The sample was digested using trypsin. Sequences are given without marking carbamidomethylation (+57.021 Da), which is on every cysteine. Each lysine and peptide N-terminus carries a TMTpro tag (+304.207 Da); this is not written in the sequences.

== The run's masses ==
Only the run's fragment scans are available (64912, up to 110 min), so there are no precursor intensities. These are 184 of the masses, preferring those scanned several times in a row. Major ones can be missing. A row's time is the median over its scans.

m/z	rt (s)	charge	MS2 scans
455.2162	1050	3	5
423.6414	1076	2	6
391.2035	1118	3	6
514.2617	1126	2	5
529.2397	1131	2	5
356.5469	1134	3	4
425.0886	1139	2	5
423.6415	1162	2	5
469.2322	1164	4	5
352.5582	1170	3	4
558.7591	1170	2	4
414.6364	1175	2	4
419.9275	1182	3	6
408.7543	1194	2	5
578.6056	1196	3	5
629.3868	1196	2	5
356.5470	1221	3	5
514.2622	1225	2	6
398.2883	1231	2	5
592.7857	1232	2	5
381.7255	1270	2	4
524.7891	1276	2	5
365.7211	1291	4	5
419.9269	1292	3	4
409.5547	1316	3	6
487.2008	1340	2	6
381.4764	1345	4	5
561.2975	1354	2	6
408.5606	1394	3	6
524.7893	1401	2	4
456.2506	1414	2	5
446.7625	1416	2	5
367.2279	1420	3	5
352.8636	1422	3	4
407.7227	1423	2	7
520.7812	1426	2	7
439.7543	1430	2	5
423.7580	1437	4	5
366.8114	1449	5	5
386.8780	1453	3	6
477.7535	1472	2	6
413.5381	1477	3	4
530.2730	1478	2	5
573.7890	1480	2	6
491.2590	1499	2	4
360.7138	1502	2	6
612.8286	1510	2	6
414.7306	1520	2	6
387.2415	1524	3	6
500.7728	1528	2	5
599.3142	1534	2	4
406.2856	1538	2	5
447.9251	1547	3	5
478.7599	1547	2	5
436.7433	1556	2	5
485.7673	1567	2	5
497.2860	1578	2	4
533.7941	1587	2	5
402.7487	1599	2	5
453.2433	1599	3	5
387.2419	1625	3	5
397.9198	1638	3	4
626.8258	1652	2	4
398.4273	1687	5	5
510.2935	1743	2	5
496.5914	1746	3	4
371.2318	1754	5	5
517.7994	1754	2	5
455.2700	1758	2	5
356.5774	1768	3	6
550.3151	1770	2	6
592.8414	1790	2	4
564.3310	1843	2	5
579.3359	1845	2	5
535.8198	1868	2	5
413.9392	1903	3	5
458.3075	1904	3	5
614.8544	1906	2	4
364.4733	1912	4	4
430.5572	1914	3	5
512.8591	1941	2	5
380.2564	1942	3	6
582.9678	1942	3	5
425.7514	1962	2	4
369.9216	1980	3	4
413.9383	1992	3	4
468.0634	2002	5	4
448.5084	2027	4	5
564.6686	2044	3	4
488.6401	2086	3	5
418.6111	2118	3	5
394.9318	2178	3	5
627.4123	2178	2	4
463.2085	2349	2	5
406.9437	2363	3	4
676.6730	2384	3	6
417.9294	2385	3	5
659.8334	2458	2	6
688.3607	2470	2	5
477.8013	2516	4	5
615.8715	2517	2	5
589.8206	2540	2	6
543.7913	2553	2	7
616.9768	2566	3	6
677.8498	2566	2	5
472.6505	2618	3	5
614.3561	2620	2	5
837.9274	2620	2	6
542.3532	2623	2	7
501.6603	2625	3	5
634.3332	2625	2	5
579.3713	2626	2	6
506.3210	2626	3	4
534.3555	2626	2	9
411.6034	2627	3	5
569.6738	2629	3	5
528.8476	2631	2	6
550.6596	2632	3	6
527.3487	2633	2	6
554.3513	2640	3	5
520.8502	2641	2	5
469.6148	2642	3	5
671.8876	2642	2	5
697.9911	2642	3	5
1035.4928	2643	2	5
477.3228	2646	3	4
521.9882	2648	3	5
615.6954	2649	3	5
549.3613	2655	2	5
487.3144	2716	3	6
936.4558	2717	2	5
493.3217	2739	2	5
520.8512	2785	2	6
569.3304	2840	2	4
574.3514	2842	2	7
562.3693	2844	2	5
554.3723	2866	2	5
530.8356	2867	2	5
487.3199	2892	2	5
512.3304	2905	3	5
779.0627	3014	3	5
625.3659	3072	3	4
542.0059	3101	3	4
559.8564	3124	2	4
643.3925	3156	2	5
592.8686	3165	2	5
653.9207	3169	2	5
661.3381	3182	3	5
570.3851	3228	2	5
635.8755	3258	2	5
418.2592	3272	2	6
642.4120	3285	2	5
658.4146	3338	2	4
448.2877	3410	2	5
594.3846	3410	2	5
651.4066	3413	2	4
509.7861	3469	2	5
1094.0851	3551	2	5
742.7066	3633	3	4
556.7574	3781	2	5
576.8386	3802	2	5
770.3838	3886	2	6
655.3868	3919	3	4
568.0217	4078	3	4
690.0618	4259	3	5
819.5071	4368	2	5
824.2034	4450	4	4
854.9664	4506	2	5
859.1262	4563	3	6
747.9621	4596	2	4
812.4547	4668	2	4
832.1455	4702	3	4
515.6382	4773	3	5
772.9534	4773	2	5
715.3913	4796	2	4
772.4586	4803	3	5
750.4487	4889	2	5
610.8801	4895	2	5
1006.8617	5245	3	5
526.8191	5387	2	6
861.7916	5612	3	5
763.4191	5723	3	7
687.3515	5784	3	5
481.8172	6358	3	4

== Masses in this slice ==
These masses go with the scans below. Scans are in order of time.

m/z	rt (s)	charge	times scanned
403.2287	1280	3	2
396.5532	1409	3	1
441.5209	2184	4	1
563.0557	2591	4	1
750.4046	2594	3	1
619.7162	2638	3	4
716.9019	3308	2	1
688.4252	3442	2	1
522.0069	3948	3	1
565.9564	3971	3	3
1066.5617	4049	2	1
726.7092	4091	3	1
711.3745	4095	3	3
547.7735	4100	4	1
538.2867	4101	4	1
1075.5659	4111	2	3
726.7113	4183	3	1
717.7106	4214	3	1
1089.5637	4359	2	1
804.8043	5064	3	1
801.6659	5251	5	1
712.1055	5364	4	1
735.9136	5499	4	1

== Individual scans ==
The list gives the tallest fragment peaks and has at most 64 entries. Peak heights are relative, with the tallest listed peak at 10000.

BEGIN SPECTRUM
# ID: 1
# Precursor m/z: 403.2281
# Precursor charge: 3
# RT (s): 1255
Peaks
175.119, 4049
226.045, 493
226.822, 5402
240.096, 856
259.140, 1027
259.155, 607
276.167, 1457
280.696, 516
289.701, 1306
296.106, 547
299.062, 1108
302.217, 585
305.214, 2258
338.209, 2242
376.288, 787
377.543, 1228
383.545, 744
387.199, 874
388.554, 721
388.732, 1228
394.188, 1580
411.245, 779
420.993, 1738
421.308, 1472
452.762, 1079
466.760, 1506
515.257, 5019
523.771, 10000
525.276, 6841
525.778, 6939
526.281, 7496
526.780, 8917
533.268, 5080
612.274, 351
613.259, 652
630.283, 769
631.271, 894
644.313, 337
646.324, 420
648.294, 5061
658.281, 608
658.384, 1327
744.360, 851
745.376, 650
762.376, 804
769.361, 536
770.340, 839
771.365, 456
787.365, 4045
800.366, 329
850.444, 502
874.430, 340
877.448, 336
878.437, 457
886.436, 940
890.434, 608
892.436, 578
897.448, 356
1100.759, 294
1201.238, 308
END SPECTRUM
Sequence: VRDEQTR
Estimated probability: 65%
Next best: something unlisted (35%)
Peak assignments:
175.12,y1 +R
276.17,y2 +T
533.27,y4 +EQ
648.29,y5 +D
280.70,b2++ +VR
338.21,b3++ +D
466.76,b5++ +EQ
259.14,y2-NH3
387.20,y3-NH3
515.26,y4-H2O
630.28,y5-H2O
631.27,y5-NH3
787.37,y6-NH3
394.19,y6-NH3++
658.38,b3-NH3
376.29,a1
305.21,whole tag

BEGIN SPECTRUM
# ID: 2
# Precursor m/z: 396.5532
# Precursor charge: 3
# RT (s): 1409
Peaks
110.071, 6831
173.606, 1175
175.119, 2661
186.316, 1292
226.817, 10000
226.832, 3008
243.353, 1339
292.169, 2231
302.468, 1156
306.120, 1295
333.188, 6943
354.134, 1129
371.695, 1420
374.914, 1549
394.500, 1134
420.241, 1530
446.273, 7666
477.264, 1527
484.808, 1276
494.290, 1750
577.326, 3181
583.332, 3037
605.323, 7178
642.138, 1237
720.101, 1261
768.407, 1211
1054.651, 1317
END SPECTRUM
Sequence: DGQHIGTR
Estimated probability: 99%
Next best: none
Peak assignments:
175.12,y1 +R
333.19,y3 +GT
446.27,y4 +I
583.33,y5 +H
292.17,y5++
768.41,y7 +GQ
420.24,b1 +D
477.26,b2 +G
605.32,b3 +Q
371.70,b4++ +H
577.33,a3
110.07,imm(H)

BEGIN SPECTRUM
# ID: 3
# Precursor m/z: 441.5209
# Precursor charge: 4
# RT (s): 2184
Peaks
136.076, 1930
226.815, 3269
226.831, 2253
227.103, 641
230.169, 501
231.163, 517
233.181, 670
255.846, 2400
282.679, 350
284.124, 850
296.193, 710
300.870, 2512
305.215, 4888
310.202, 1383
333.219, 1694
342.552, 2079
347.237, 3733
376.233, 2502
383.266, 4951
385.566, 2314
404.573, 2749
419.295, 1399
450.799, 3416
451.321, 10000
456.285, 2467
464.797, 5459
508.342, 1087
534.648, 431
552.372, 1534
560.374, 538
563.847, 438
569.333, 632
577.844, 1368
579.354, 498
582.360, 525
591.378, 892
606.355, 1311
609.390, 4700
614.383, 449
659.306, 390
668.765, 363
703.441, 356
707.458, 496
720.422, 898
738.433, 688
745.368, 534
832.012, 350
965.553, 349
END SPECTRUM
Sequence: no reliable match

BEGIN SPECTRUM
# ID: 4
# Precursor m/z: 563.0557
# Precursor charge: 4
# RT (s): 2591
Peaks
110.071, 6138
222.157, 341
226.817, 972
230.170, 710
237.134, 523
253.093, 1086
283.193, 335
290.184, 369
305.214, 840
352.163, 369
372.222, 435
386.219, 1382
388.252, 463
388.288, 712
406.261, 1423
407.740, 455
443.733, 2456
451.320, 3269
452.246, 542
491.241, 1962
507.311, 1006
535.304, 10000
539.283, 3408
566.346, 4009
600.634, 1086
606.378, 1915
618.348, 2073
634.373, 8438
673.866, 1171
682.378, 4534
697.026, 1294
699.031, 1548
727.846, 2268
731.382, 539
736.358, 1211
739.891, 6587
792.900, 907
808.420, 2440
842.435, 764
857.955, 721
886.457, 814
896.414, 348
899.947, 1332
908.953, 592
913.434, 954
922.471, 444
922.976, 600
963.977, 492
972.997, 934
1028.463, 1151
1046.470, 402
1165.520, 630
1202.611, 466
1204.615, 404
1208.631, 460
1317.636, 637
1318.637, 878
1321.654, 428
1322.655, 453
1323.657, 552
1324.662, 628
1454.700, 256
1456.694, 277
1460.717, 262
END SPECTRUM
Sequence: TEVHDQGERDLVDK
Estimated probability: 99%
Next best: none
Peak assignments:
451.32,y1 +K
566.35,y2 +D
618.35,y8++
682.38,y9++ +Q
739.89,y10++ +D
808.42,y11++ +H
539.28,y11+++
857.96,y12++ +V
922.47,y13++ +E
406.26,b1 +T
535.30,b2 +E
634.37,b3 +V
386.22,b4++ +H
886.46,b5 +D
443.73,b5++
736.36,b10++
491.24,b10+++
792.90,b11++ +L
842.44,b12++ +V
899.95,b13++ +D
673.87,y9-NH3++
731.38,y10-NH3++
727.85,b10-NH3++
507.31,a2
606.38,a3
237.13,int(VH)
253.09,int(HD)
352.16,int(VHD)
110.07,imm(H)
305.21,whole tag
922.98,y13++ iso1

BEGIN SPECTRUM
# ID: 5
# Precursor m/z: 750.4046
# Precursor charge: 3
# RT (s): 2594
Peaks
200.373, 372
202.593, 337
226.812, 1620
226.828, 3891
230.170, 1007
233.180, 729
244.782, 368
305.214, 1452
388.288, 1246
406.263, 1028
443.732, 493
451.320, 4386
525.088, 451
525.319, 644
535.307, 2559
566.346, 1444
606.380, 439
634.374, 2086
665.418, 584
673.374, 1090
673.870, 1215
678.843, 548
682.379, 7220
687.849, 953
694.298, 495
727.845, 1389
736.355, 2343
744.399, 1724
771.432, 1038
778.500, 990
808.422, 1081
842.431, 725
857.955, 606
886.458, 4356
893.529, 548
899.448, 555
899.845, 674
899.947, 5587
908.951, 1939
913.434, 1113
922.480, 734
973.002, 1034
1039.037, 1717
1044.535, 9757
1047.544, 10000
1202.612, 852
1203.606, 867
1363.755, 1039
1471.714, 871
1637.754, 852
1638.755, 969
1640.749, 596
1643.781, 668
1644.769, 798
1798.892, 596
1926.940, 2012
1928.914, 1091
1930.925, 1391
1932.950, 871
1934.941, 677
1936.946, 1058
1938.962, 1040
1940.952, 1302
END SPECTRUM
The same neutral mass as scan 4, at another charge and at about the same time. Recurring here: scan 4's b12++, b13++, y1, y2, y9++, y11++, y12++ and y13++.
Sequence: TEVHDQGERDLVDK
Estimated probability: 99%
Next best: none
Peak assignments:
451.32,y1 +K
566.35,y2 +D
665.42,y3 +V
778.50,y4 +L
893.53,y5 +D
525.32,y6++ +R
1363.76,y9 +QGE
682.38,y9++
808.42,y11++ +HD
857.96,y12++ +V
922.48,y13++ +E
406.26,b1 +T
535.31,b2 +E
634.37,b3 +V
771.43,b4 +H
886.46,b5 +D
443.73,b5++
678.84,b9++
1471.71,b10 +D
736.36,b10++
842.43,b12++ +LV
1798.89,b13 +D
899.95,b13++
673.37,y9-H2O++
673.87,y9-NH3++
727.85,b10-NH3++
606.38,a3
744.40,prec-H2O+++
305.21,whole tag

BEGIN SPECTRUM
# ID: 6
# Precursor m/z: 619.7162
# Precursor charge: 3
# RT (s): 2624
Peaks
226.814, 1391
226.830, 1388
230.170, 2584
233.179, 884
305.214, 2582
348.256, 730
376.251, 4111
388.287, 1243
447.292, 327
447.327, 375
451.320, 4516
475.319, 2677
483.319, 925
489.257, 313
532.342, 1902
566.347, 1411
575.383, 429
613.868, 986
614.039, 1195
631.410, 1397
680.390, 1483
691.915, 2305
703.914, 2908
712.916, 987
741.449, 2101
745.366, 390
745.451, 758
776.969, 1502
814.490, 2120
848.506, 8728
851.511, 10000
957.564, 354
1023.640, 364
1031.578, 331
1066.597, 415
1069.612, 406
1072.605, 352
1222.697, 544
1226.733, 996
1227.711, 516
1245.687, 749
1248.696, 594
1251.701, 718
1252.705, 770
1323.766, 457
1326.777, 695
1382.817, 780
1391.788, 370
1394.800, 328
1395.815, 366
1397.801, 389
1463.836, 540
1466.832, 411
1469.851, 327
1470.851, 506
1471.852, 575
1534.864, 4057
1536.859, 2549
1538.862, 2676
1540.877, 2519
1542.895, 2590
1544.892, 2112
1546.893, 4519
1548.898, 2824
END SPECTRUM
Sequence: AVGVNKNDK
Estimated probability: 99%
Next best: none
Peak assignments:
451.32,y1 +K
566.35,y2 +D
680.39,y3 +N
1226.73,y5 +NK
613.87,y5++
1382.82,y7 +GV
691.92,y7++
741.45,y8++ +V
376.25,b1 +A
475.32,b2 +V
532.34,b3 +G
631.41,b4 +V
745.45,b5 +N
703.91,b8++ +KND
348.26,a1
447.33,a2
614.04,prec-NH3+++
305.21,whole tag

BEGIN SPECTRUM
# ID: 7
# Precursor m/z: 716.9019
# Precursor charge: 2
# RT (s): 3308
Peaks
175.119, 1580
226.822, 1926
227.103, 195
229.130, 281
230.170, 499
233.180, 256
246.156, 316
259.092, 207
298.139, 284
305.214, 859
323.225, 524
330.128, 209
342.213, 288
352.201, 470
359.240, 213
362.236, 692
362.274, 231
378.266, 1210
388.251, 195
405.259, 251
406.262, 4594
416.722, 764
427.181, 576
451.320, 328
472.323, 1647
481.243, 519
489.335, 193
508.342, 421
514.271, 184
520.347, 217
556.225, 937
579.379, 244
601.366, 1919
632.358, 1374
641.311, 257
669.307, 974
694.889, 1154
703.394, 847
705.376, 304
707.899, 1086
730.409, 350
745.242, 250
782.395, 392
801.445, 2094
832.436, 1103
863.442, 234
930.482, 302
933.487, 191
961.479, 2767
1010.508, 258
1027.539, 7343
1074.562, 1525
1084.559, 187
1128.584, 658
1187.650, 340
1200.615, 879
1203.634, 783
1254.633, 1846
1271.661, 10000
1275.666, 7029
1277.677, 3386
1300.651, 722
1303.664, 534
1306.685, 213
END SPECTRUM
Sequence: TPEAEEIIAR
Estimated probability: 99%
Next best: none
Peak assignments:
175.12,y1 +R
246.16,y2 +A
359.24,y3 +I
472.32,y4 +I
601.37,y5 +E
730.41,y6 +E
801.45,y7 +A
930.48,y8 +E
1027.54,y9 +P
514.27,y9++
406.26,b1 +T
632.36,b3 +PE
703.39,b4 +A
832.44,b5 +E
961.48,b6 +E
1074.56,b7 +I
1187.65,b8 +I
229.13,y2-NH3
342.21,y3-NH3
1010.51,y9-NH3
378.27,a1
933.49,a6
707.90,prec-H2O++
227.10,int(PE)
259.09,int(EE)
298.14,int(PEA)
330.13,int(EAE)
427.18,int(PEAE)
556.23,int(PEAEE)
669.31,int(PEAEEI)
305.21,whole tag

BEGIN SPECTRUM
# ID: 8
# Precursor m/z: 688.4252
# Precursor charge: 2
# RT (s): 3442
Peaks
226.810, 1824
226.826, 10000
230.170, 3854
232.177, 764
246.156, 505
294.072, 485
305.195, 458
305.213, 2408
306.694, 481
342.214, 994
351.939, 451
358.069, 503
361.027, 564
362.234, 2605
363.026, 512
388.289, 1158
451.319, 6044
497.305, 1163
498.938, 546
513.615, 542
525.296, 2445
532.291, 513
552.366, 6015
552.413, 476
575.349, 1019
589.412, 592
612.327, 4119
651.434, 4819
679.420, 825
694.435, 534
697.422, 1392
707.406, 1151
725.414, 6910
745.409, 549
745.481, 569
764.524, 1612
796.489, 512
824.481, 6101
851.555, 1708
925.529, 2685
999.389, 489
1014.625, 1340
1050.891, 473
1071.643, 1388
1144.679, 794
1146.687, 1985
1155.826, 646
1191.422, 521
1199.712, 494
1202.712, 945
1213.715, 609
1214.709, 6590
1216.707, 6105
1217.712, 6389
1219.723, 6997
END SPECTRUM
Sequence: GYSIVTK
Estimated probability: 99%
Next best: none
Peak assignments:
451.32,y1 +K
552.37,y2 +T
651.43,y3 +V
764.52,y4 +I
851.56,y5 +S
362.23,b1 +G
525.30,b2 +Y
612.33,b3 +S
725.41,b4 +I
824.48,b5 +V
925.53,b6 +T
707.41,b4-H2O
497.31,a2
697.42,a4
796.49,a5
679.42,prec-H2O++
305.21,whole tag

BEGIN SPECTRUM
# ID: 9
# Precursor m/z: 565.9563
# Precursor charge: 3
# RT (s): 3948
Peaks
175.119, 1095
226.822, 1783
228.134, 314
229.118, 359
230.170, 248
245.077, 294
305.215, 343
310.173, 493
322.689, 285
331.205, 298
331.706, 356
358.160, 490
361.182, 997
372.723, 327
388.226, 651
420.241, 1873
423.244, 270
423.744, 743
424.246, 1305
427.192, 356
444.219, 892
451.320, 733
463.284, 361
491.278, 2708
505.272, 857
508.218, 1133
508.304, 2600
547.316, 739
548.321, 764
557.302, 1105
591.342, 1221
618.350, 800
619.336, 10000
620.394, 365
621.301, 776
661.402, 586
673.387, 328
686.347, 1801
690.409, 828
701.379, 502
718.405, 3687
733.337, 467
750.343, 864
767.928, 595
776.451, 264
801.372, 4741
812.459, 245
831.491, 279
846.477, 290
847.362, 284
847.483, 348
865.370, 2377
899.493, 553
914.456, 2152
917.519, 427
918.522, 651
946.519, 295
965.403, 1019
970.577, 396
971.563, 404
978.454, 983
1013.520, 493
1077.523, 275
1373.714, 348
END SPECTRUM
Sequence: DAQVLDELM[Oxidation]GER
Estimated probability: 99%
Next best: none
Peak assignments:
175.12,y1 +R
361.18,y3 +GE
508.22,y4 +M[Oxidation]
621.30,y5 +L
750.34,y6 +E
865.37,y7 +D
978.45,y8 +L
1077.52,y9 +V
420.24,b1 +D
491.28,b2 +A
619.34,b3 +Q
718.41,b4 +V
831.49,b5 +L
946.52,b6 +D
444.22,y4-CH4SO
557.30,y5-CH4SO
686.35,y6-CH4SO
801.37,y7-CH4SO
847.36,y7-H2O
914.46,y8-CH4SO
1013.52,y9-CH4SO
701.38,b4-NH3
463.28,a2
591.34,a3
690.41,a4
918.52,a6
228.13,int(QV)
229.12,int(LD)
245.08,int(DE)
358.16,int(LDE)
305.22,whole tag

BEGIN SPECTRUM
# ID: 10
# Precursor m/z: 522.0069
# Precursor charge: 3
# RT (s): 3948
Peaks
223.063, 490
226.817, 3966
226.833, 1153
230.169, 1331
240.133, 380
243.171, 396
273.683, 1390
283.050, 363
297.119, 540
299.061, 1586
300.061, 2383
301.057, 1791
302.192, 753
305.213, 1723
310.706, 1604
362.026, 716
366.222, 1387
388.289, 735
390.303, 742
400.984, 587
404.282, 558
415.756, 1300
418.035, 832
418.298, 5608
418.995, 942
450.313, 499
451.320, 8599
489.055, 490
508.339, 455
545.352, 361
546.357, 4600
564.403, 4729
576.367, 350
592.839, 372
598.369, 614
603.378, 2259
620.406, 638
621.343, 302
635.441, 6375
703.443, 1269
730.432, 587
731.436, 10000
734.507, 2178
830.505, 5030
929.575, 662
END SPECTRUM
Sequence: IQGQVVALK
Estimated probability: 99%
Next best: none
Peak assignments:
451.32,y1 +K
564.40,y2 +L
635.44,y3 +A
734.51,y4 +V
418.30,b1 +I
546.36,b2 +Q
603.38,b3 +G
731.44,b4 +Q
830.51,b5 +V
929.58,b6 +V
390.30,a1
703.44,a4
305.21,whole tag

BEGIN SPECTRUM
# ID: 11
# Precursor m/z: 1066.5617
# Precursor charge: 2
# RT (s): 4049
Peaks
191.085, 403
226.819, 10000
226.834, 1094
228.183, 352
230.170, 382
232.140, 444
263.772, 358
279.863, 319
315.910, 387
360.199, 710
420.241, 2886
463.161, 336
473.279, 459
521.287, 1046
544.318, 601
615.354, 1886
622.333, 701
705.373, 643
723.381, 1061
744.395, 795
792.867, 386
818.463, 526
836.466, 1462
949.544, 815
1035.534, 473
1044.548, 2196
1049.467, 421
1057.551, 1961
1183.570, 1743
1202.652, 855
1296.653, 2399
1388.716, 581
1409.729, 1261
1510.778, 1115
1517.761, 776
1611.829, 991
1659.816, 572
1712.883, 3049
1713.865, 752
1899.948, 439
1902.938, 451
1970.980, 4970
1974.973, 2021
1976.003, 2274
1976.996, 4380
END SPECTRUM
Sequence: DTTTIID[Dehydrated]GVGEEAAIQGR
Estimated probability: 80%
Next best: something unlisted (20%)
Peak assignments:
232.14,y2 +GR
360.20,y3 +Q
473.28,y4 +I
544.32,y5 +A
615.35,y6 +A
744.40,y7 +E
1183.57,y12
1296.65,y13 +I
1409.73,y14 +I
705.37,y14++
1510.78,y15 +T
1611.83,y16 +T
1712.88,y17 +T
420.24,b1 +D
521.29,b2 +T
622.33,b3 +T
723.38,b4 +T
836.47,b5 +I
949.54,b6 +I
1202.65,b9 +D[Dehydrated]GV
1388.72,b11 +GE
1517.76,b12 +E
1659.82,b14 +AA
818.46,b5-H2O
1057.55,prec-H2O++

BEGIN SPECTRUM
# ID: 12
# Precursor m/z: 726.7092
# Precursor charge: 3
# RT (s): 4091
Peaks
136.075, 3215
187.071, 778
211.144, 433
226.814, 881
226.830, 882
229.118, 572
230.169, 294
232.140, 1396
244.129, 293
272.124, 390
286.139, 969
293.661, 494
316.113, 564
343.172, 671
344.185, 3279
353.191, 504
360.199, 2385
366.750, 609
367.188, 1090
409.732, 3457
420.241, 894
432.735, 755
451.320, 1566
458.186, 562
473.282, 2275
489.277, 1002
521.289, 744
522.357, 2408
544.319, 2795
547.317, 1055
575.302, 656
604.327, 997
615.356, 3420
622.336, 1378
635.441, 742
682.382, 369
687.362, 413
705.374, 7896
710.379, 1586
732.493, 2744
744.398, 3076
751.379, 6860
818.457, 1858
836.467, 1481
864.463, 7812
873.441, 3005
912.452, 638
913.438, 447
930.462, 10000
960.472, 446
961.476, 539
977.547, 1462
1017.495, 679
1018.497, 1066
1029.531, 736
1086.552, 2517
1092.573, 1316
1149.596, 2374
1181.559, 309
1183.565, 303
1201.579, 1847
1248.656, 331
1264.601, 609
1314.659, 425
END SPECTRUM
Sequence: DTTT[Formyl]IIDGVGEEAAIQGR
Estimated probability: 90%
Next best: none
Peak assignments:
232.14,y2 +GR
360.20,y3 +Q
473.28,y4 +I
544.32,y5 +A
615.36,y6 +A
744.40,y7 +E
873.44,y8 +E
930.46,y9 +G
1029.53,y10 +V
1086.55,y11 +G
1201.58,y12 +D
1314.66,y13 +I
420.24,b1 +D
521.29,b2 +T
622.34,b3 +T
751.38,b4 +T[Formyl]
864.46,b5 +I
977.55,b6 +I
1092.57,b7 +D
1149.60,b8 +G
1248.66,b9 +V
343.17,y3-NH3
912.45,y9-H2O
913.44,y9-NH3
1183.57,y12-H2O
705.37,y14-H2O++
604.33,b3-H2O
836.47,a5
187.07,int(GE)
229.12,int(ID)
272.12,int(DGV)
286.14,int(IDG)
316.11,int(GEE)

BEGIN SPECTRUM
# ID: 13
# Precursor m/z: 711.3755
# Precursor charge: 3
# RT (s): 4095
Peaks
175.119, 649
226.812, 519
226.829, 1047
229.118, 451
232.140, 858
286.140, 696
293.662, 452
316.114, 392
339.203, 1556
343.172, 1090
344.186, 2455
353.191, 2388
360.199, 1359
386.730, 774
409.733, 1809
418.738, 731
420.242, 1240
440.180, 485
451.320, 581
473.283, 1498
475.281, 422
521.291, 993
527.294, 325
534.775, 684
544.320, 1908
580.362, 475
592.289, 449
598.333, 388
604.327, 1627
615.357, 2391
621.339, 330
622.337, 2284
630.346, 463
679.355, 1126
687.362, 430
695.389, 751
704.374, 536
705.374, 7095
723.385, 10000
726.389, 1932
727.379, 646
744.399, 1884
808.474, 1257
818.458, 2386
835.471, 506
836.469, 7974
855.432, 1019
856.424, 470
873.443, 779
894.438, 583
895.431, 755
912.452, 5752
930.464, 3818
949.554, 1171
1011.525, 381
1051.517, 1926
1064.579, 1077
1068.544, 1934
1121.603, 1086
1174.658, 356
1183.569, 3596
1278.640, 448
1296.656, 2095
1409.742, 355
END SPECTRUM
Sequence: unidentified

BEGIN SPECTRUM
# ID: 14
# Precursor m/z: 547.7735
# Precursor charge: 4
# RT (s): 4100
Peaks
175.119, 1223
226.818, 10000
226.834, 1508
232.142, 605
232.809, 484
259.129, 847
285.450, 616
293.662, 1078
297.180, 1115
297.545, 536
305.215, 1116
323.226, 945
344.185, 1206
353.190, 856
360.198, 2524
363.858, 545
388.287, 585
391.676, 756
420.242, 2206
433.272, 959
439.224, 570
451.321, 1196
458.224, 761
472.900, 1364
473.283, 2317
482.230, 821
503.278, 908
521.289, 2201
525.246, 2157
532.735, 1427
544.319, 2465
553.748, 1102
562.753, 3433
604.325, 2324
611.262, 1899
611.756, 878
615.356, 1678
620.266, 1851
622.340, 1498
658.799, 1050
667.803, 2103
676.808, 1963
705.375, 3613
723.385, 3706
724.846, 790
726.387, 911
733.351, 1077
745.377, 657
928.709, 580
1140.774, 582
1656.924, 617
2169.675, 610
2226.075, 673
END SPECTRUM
Against scan 12, the neutral mass is about 9.96 Da heavier. Recurring here: scan 12's b1, b2, b3, y2, y3, y4, y5 and y6.
Sequence: DTTTIIDGVGEEAAIQGR and a calcium ion in place of two protons (+37.947 Da), position not fixed by the fragments
Estimated probability: 90%
Next best: none
Peak assignments:
175.12,y1 +R
232.14,y2 +G
360.20,y3 +Q
473.28,y4 +I
544.32,y5 +A
615.36,y6 +A
391.68,y7++ +E[Cation:Ca]
562.75,y11++
620.27,y12++ +D
676.81,y13++ +I
733.35,y14++ +I
420.24,b1 +D
521.29,b2 +T
622.34,b3 +T
723.39,b4 +T
553.75,y11-H2O++
611.26,y12-H2O++
611.76,y12-NH3++
667.80,y13-H2O++
503.28,b2-H2O
604.33,b3-H2O
705.38,b4-H2O
305.22,whole tag

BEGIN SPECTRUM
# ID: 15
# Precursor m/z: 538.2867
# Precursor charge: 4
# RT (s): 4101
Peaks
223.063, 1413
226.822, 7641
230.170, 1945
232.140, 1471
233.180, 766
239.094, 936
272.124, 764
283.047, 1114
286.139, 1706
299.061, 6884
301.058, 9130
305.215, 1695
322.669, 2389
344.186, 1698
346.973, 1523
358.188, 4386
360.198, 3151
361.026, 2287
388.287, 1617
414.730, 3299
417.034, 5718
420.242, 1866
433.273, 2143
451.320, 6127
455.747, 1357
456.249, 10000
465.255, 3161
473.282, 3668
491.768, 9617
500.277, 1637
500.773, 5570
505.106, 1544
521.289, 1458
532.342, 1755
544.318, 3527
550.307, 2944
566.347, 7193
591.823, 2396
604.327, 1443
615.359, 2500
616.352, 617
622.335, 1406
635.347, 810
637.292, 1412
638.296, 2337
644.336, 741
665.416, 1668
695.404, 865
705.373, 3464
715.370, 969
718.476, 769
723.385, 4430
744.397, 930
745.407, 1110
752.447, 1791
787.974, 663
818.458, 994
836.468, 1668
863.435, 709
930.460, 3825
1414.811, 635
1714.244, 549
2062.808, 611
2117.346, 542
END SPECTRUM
Relative to scan 12, this peptide measures about 27.99 Da lighter. Shared peaks include that scan's b3, y2, y3, y4, y5, y6, y7 and y9. Moved by the same mass: scan 12's b4 to 723.39, b5 to 836.47.
Sequence: DTTTIIDGVGEEAAIQGR
Estimated probability: 99%
Next best: none
Peak assignments:
232.14,y2 +GR
360.20,y3 +Q
473.28,y4 +I
544.32,y5 +A
615.36,y6 +A
744.40,y7 +E
930.46,y9 +GE
420.24,b1 +D
521.29,b2 +T
622.34,b3 +T
723.39,b4 +T
836.47,b5 +I
604.33,b3-H2O
705.37,b4-H2O
818.46,b5-H2O
272.12,int(DGV)
286.14,int(IDG)
305.22,whole tag
Likely interfering peptide: SHDALTAVTSLSVDK/4 at m/z 538.81, with y1 451.32, y2 566.35, b3 644.34, y3 665.42, b4 715.37, y4 752.45

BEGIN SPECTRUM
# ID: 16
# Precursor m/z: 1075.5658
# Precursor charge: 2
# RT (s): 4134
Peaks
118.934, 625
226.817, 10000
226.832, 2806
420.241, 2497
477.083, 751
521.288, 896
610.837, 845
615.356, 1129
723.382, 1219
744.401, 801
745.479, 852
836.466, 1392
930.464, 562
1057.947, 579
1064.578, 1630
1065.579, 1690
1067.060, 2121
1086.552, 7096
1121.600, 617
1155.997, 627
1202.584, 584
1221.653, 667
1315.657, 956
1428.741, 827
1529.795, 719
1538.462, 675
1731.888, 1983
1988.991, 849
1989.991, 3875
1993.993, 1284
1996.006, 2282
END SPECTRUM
The same neutral mass as scan 15, in a different charge state. The peaks in common include scan 15's b1, b2, b4, b5, y6, y7 and y9.
Sequence: DTTTIIDGVGEEAAIQGR
Estimated probability: 99%
Next best: none
Peak assignments:
615.36,y6
744.40,y7 +E
930.46,y9 +GE
1086.55,y11 +GV
420.24,b1 +D
521.29,b2 +T
723.38,b4 +TT
836.47,b5 +I
1064.58,b7 +ID
1121.60,b8 +G
1067.06,prec-NH3++
1065.58,b7 iso1

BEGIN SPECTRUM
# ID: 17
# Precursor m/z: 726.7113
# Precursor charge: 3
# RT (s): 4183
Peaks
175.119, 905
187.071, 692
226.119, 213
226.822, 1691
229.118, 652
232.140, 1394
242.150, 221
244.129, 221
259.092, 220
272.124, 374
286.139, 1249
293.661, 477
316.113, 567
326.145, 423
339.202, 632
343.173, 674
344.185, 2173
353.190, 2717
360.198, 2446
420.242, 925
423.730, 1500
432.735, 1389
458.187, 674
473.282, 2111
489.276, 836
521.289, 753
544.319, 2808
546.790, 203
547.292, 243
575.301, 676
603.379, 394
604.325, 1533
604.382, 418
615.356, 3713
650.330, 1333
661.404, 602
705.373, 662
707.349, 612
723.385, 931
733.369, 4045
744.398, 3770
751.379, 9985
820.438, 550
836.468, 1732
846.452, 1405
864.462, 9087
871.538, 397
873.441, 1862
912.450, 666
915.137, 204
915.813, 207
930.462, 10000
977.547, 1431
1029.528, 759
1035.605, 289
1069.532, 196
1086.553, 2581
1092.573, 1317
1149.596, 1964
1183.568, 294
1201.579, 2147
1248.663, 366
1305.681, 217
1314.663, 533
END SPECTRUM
Sequence: DTT[Formyl]TIIDGVGEEAAIQGR
Estimated probability: 45%
Next best: DTTT[Formyl]IIDGVGEEAAIQGR (45%)
Peak assignments (top candidate):
175.12,y1 +R
232.14,y2 +G
360.20,y3 +Q
473.28,y4 +I
544.32,y5 +A
615.36,y6 +A
744.40,y7 +E
873.44,y8 +E
930.46,y9 +G
1029.53,y10 +V
1086.55,y11 +G
1201.58,y12 +D
1314.66,y13 +I
420.24,b1 +D
521.29,b2 +T
650.33,b3 +T[Formyl]
751.38,b4 +T
864.46,b5 +I
977.55,b6 +I
1092.57,b7 +D
1149.60,b8 +G
1248.66,b9 +V
1305.68,b10 +G
343.17,y3-NH3
912.45,y9-H2O
1069.53,y11-NH3
1183.57,y12-H2O
705.37,y14-H2O++
733.37,b4-H2O
846.45,b5-H2O
723.39,a4
836.47,a5
187.07,int(GE)
229.12,int(ID)
242.15,int(IQ)
259.09,int(EE)
272.12,int(DGV)
286.14,int(IDG)
316.11,int(GEE)

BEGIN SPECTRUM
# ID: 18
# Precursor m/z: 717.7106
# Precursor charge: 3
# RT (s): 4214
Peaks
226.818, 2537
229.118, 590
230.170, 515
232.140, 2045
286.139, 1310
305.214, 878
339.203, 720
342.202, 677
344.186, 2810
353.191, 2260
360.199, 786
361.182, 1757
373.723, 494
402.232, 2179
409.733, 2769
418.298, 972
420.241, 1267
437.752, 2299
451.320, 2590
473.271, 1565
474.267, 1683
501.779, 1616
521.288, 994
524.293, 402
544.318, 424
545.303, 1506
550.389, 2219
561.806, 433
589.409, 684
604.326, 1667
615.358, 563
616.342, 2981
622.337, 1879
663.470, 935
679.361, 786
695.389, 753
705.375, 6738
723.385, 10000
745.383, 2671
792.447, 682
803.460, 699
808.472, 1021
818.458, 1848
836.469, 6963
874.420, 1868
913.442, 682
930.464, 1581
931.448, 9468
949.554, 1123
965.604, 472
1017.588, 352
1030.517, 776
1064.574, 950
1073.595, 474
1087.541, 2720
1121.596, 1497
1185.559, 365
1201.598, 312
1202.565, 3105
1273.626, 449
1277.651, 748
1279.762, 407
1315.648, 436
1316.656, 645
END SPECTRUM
Compared with scan 15, this peptide measures about 0.99 Da heavier. Shared peaks include that scan's b1, b2, b3, b4, b5 and y2. Moved by the same mass: that scan's y3 to 361.18, y4 to 474.27, y5 to 545.30, y6 to 616.34, y7 to 745.38.
Sequence: DTTTIIDGVGEEAAIQ[Deamidated]GR
Estimated probability: 98%
Next best: none
Peak assignments:
232.14,y2 +GR
361.18,y3 +Q[Deamidated]
474.27,y4 +I
545.30,y5 +A
616.34,y6 +A
745.38,y7 +E
874.42,y8 +E
931.45,y9 +G
1030.52,y10 +V
1087.54,y11 +G
1202.57,y12 +D
1315.65,y13 +I
420.24,b1 +D
521.29,b2 +T
622.34,b3 +T
723.39,b4 +T
836.47,b5 +I
949.55,b6 +I
1064.57,b7 +D
1121.60,b8 +G
913.44,y9-H2O
604.33,b3-H2O
705.38,b4-H2O
818.46,b5-H2O
695.39,a4
808.47,a5
229.12,int(ID)
286.14,int(IDG)
342.20,int(IID)
305.21,whole tag
1316.66,y13 iso1

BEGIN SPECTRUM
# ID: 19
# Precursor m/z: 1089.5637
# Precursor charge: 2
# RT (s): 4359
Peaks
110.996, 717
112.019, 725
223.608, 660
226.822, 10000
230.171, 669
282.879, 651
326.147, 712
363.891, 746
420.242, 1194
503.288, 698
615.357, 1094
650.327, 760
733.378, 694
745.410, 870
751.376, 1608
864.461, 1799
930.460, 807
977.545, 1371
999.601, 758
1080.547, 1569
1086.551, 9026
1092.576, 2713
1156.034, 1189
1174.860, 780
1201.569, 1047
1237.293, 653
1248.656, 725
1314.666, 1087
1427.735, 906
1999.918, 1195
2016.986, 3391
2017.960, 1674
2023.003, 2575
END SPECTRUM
Sequence: DT[Formyl]TTIIDGVGEEAAIQGR
Estimated probability: 20%
Next best: DTT[Formyl]TIIDGVGEEAAIQGR (20%); something unlisted (60%)
Peak assignments (top candidate):
615.36,y6
930.46,y9 +GEE
1086.55,y11 +GV
1201.57,y12 +D
1314.67,y13 +I
1427.74,y14 +I
420.24,b1 +D
650.33,b3 +T[Formyl]T
751.38,b4 +T
864.46,b5 +I
977.55,b6 +I
1092.58,b7 +D
1248.66,b9 +GV
733.38,b4-H2O
1080.55,prec-H2O++

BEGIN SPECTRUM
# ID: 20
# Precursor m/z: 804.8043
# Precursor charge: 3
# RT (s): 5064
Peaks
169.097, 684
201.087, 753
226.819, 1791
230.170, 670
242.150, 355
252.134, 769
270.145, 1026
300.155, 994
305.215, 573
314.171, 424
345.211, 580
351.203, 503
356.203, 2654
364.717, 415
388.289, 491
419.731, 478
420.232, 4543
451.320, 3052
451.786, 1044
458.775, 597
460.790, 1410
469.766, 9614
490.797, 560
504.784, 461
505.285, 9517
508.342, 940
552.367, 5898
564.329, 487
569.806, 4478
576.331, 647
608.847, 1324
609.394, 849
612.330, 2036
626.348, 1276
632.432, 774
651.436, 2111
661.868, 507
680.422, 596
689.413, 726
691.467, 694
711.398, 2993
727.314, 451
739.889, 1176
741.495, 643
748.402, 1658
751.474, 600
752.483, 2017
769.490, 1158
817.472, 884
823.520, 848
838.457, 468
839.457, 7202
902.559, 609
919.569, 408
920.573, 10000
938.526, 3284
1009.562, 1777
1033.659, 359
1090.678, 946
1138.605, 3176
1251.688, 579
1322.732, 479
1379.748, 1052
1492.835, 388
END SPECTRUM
Sequence: SYGVQVAELAGLPATVTK
Estimated probability: 99%
Next best: none
Peak assignments:
451.32,y1 +K
552.37,y2 +T
651.44,y3 +V
752.48,y4 +T
823.52,y5 +A
920.57,y6 +P
460.79,y6++
1033.66,y7 +L
1090.68,y8 +G
612.33,b3 +SYG
711.40,b4 +V
839.46,b5 +Q
938.53,b6 +V
1009.56,b7 +A
1138.61,b8 +E
1251.69,b9 +L
1322.73,b10 +A
1379.75,b11 +G
1492.84,b12 +L
902.56,y6-H2O
451.79,y6-H2O++
169.10,int(PA)
201.09,int(AE)
242.15,int(LAG)
252.13,int(PAT-H2O)
270.15,int(PAT)
300.16,int(VAE)
314.17,int(AEL)
305.22,whole tag

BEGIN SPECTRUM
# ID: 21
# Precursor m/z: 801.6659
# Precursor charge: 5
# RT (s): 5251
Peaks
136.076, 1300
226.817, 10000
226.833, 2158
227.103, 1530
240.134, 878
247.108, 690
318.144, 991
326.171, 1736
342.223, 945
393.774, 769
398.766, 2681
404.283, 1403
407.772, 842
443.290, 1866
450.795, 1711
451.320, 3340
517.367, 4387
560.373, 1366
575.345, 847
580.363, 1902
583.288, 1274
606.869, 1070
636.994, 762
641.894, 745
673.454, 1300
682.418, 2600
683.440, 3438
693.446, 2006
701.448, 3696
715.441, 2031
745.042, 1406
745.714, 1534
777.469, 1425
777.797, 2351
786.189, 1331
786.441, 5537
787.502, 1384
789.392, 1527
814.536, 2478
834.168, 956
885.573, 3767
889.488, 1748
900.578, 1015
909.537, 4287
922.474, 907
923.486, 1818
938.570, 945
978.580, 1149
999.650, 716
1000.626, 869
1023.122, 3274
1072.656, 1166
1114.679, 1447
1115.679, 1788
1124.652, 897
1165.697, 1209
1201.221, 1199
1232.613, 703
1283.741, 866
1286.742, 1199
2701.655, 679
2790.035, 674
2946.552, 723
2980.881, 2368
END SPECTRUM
Sequence: VIPSIAYTEPEVAWVGLTEKEAKEK
Estimated probability: 99%
Next best: none
Peak assignments:
451.32,y1 +K
580.36,y2 +E
606.87,y5++ +EAK
1023.12,y10++
682.42,y10+++
1072.66,y11++ +V
715.44,y11+++
1165.70,y12++ +W
777.47,y12+++
1201.22,y13++ +A
834.17,y14+++ +V
909.54,y16+++ +PE
404.28,b1 +V
517.37,b2 +I
701.45,b4 +PS
814.54,b5 +I
885.57,b6 +A
683.44,b4-H2O
673.45,a4
326.17,int(PEV)
583.29,int(PEVAW)
136.08,imm(Y)
777.80,y12+++ iso1

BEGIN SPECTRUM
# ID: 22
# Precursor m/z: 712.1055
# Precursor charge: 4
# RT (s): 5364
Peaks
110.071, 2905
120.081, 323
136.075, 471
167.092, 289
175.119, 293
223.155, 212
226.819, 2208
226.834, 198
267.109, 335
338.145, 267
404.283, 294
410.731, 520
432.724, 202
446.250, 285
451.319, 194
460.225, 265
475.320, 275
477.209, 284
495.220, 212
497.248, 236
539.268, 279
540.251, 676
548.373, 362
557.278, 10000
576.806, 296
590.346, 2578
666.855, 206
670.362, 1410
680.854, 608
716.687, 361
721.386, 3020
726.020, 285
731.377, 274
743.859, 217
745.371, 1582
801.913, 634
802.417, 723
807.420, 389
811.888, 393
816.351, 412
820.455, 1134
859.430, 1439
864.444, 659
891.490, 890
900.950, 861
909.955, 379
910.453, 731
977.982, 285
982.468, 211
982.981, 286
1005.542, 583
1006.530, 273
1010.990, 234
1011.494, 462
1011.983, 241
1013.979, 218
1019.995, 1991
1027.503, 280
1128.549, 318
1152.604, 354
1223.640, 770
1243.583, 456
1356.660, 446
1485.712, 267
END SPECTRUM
Sequence: VADMVANFAHEIDTYGHIPNGNR
Estimated probability: 99%
Next best: none
Peak assignments:
175.12,y1 +R
460.23,y4 +NGN
557.28,y5 +P
670.36,y6 +I
807.42,y7 +H
864.44,y8 +G
432.72,y8++
1027.50,y9 +Y
1128.55,y10 +T
1243.58,y11 +D
1356.66,y12 +I
1485.71,y13 +E
811.89,y14++ +H
404.28,b1 +V
475.32,b2 +A
590.35,b3 +D
721.39,b4 +M
820.46,b5 +V
891.49,b6 +A
1005.54,b7 +N
1152.60,b8 +F
1223.64,b9 +A
680.85,b10++ +H
745.37,b11++ +E
801.91,b12++ +I
859.43,b13++ +D
909.96,b14++ +T
1020.00,b16++ +YG
726.02,b17+++ +H
540.25,y5-NH3
900.95,b14-H2O++
1010.99,b16-H2O++
267.11,int(HE)
338.15,int(AHE)
495.22,int(HEID)
110.07,imm(H)
120.08,imm(F)
136.08,imm(Y)
802.42,b12++ iso1
910.45,b14++ iso1
1011.49,b16-H2O++ iso1

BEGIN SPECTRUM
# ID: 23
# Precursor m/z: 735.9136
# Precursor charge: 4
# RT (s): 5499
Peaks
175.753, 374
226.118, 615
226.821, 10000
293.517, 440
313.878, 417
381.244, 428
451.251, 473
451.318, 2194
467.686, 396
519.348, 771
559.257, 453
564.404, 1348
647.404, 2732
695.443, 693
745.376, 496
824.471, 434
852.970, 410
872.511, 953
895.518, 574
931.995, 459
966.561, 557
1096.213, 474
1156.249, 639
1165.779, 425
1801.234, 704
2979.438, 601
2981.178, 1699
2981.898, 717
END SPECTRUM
Sequence: TLQPQLSQASFENLLAAEMLK
Estimated probability: 90%
Next best: none
Peak assignments:
451.32,y1 +K
564.40,y2 +L
695.44,y3 +M
824.47,y4 +E
895.52,y5 +A
966.56,y6 +A
519.35,b2 +TL
647.40,b3 +Q
872.51,b5 +PQ

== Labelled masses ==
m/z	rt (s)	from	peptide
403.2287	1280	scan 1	VRDEQTR (uncertain)
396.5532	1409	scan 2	DGQHIGTR
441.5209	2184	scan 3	unassigned
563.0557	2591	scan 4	TEVHDQGERDLVDK
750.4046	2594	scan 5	TEVHDQGERDLVDK
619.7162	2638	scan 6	AVGVNKNDK
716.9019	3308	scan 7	TPEAEEIIAR
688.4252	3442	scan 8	GYSIVTK
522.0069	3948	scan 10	IQGQVVALK
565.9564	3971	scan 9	DAQVLDELM[Oxidation]GER
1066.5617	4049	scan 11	DTTTIID[Dehydrated]GVGEEAAIQGR (uncertain)
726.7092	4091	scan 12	DTTT[Formyl]IIDGVGEEAAIQGR
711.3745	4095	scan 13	unassigned
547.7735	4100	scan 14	DTTTIIDGVGEEAAIQGR with a calcium ion in place of two protons (+37.947 Da); the site is not settled
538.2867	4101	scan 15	DTTTIIDGVGEEAAIQGR
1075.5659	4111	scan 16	DTTTIIDGVGEEAAIQGR
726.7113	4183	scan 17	DTT[Formyl]TIIDGVGEEAAIQGR (site uncertain)
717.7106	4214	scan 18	DTTTIIDGVGEEAAIQ[Deamidated]GR
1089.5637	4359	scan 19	DT[Formyl]TTIIDGVGEEAAIQGR (only a guess)
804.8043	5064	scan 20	SYGVQVAELAGLPATVTK
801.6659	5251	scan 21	VIPSIAYTEPEVAWVGLTEKEAKEK
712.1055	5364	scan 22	VADMVANFAHEIDTYGHIPNGNR
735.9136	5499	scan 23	TLQPQLSQASFENLLAAEMLK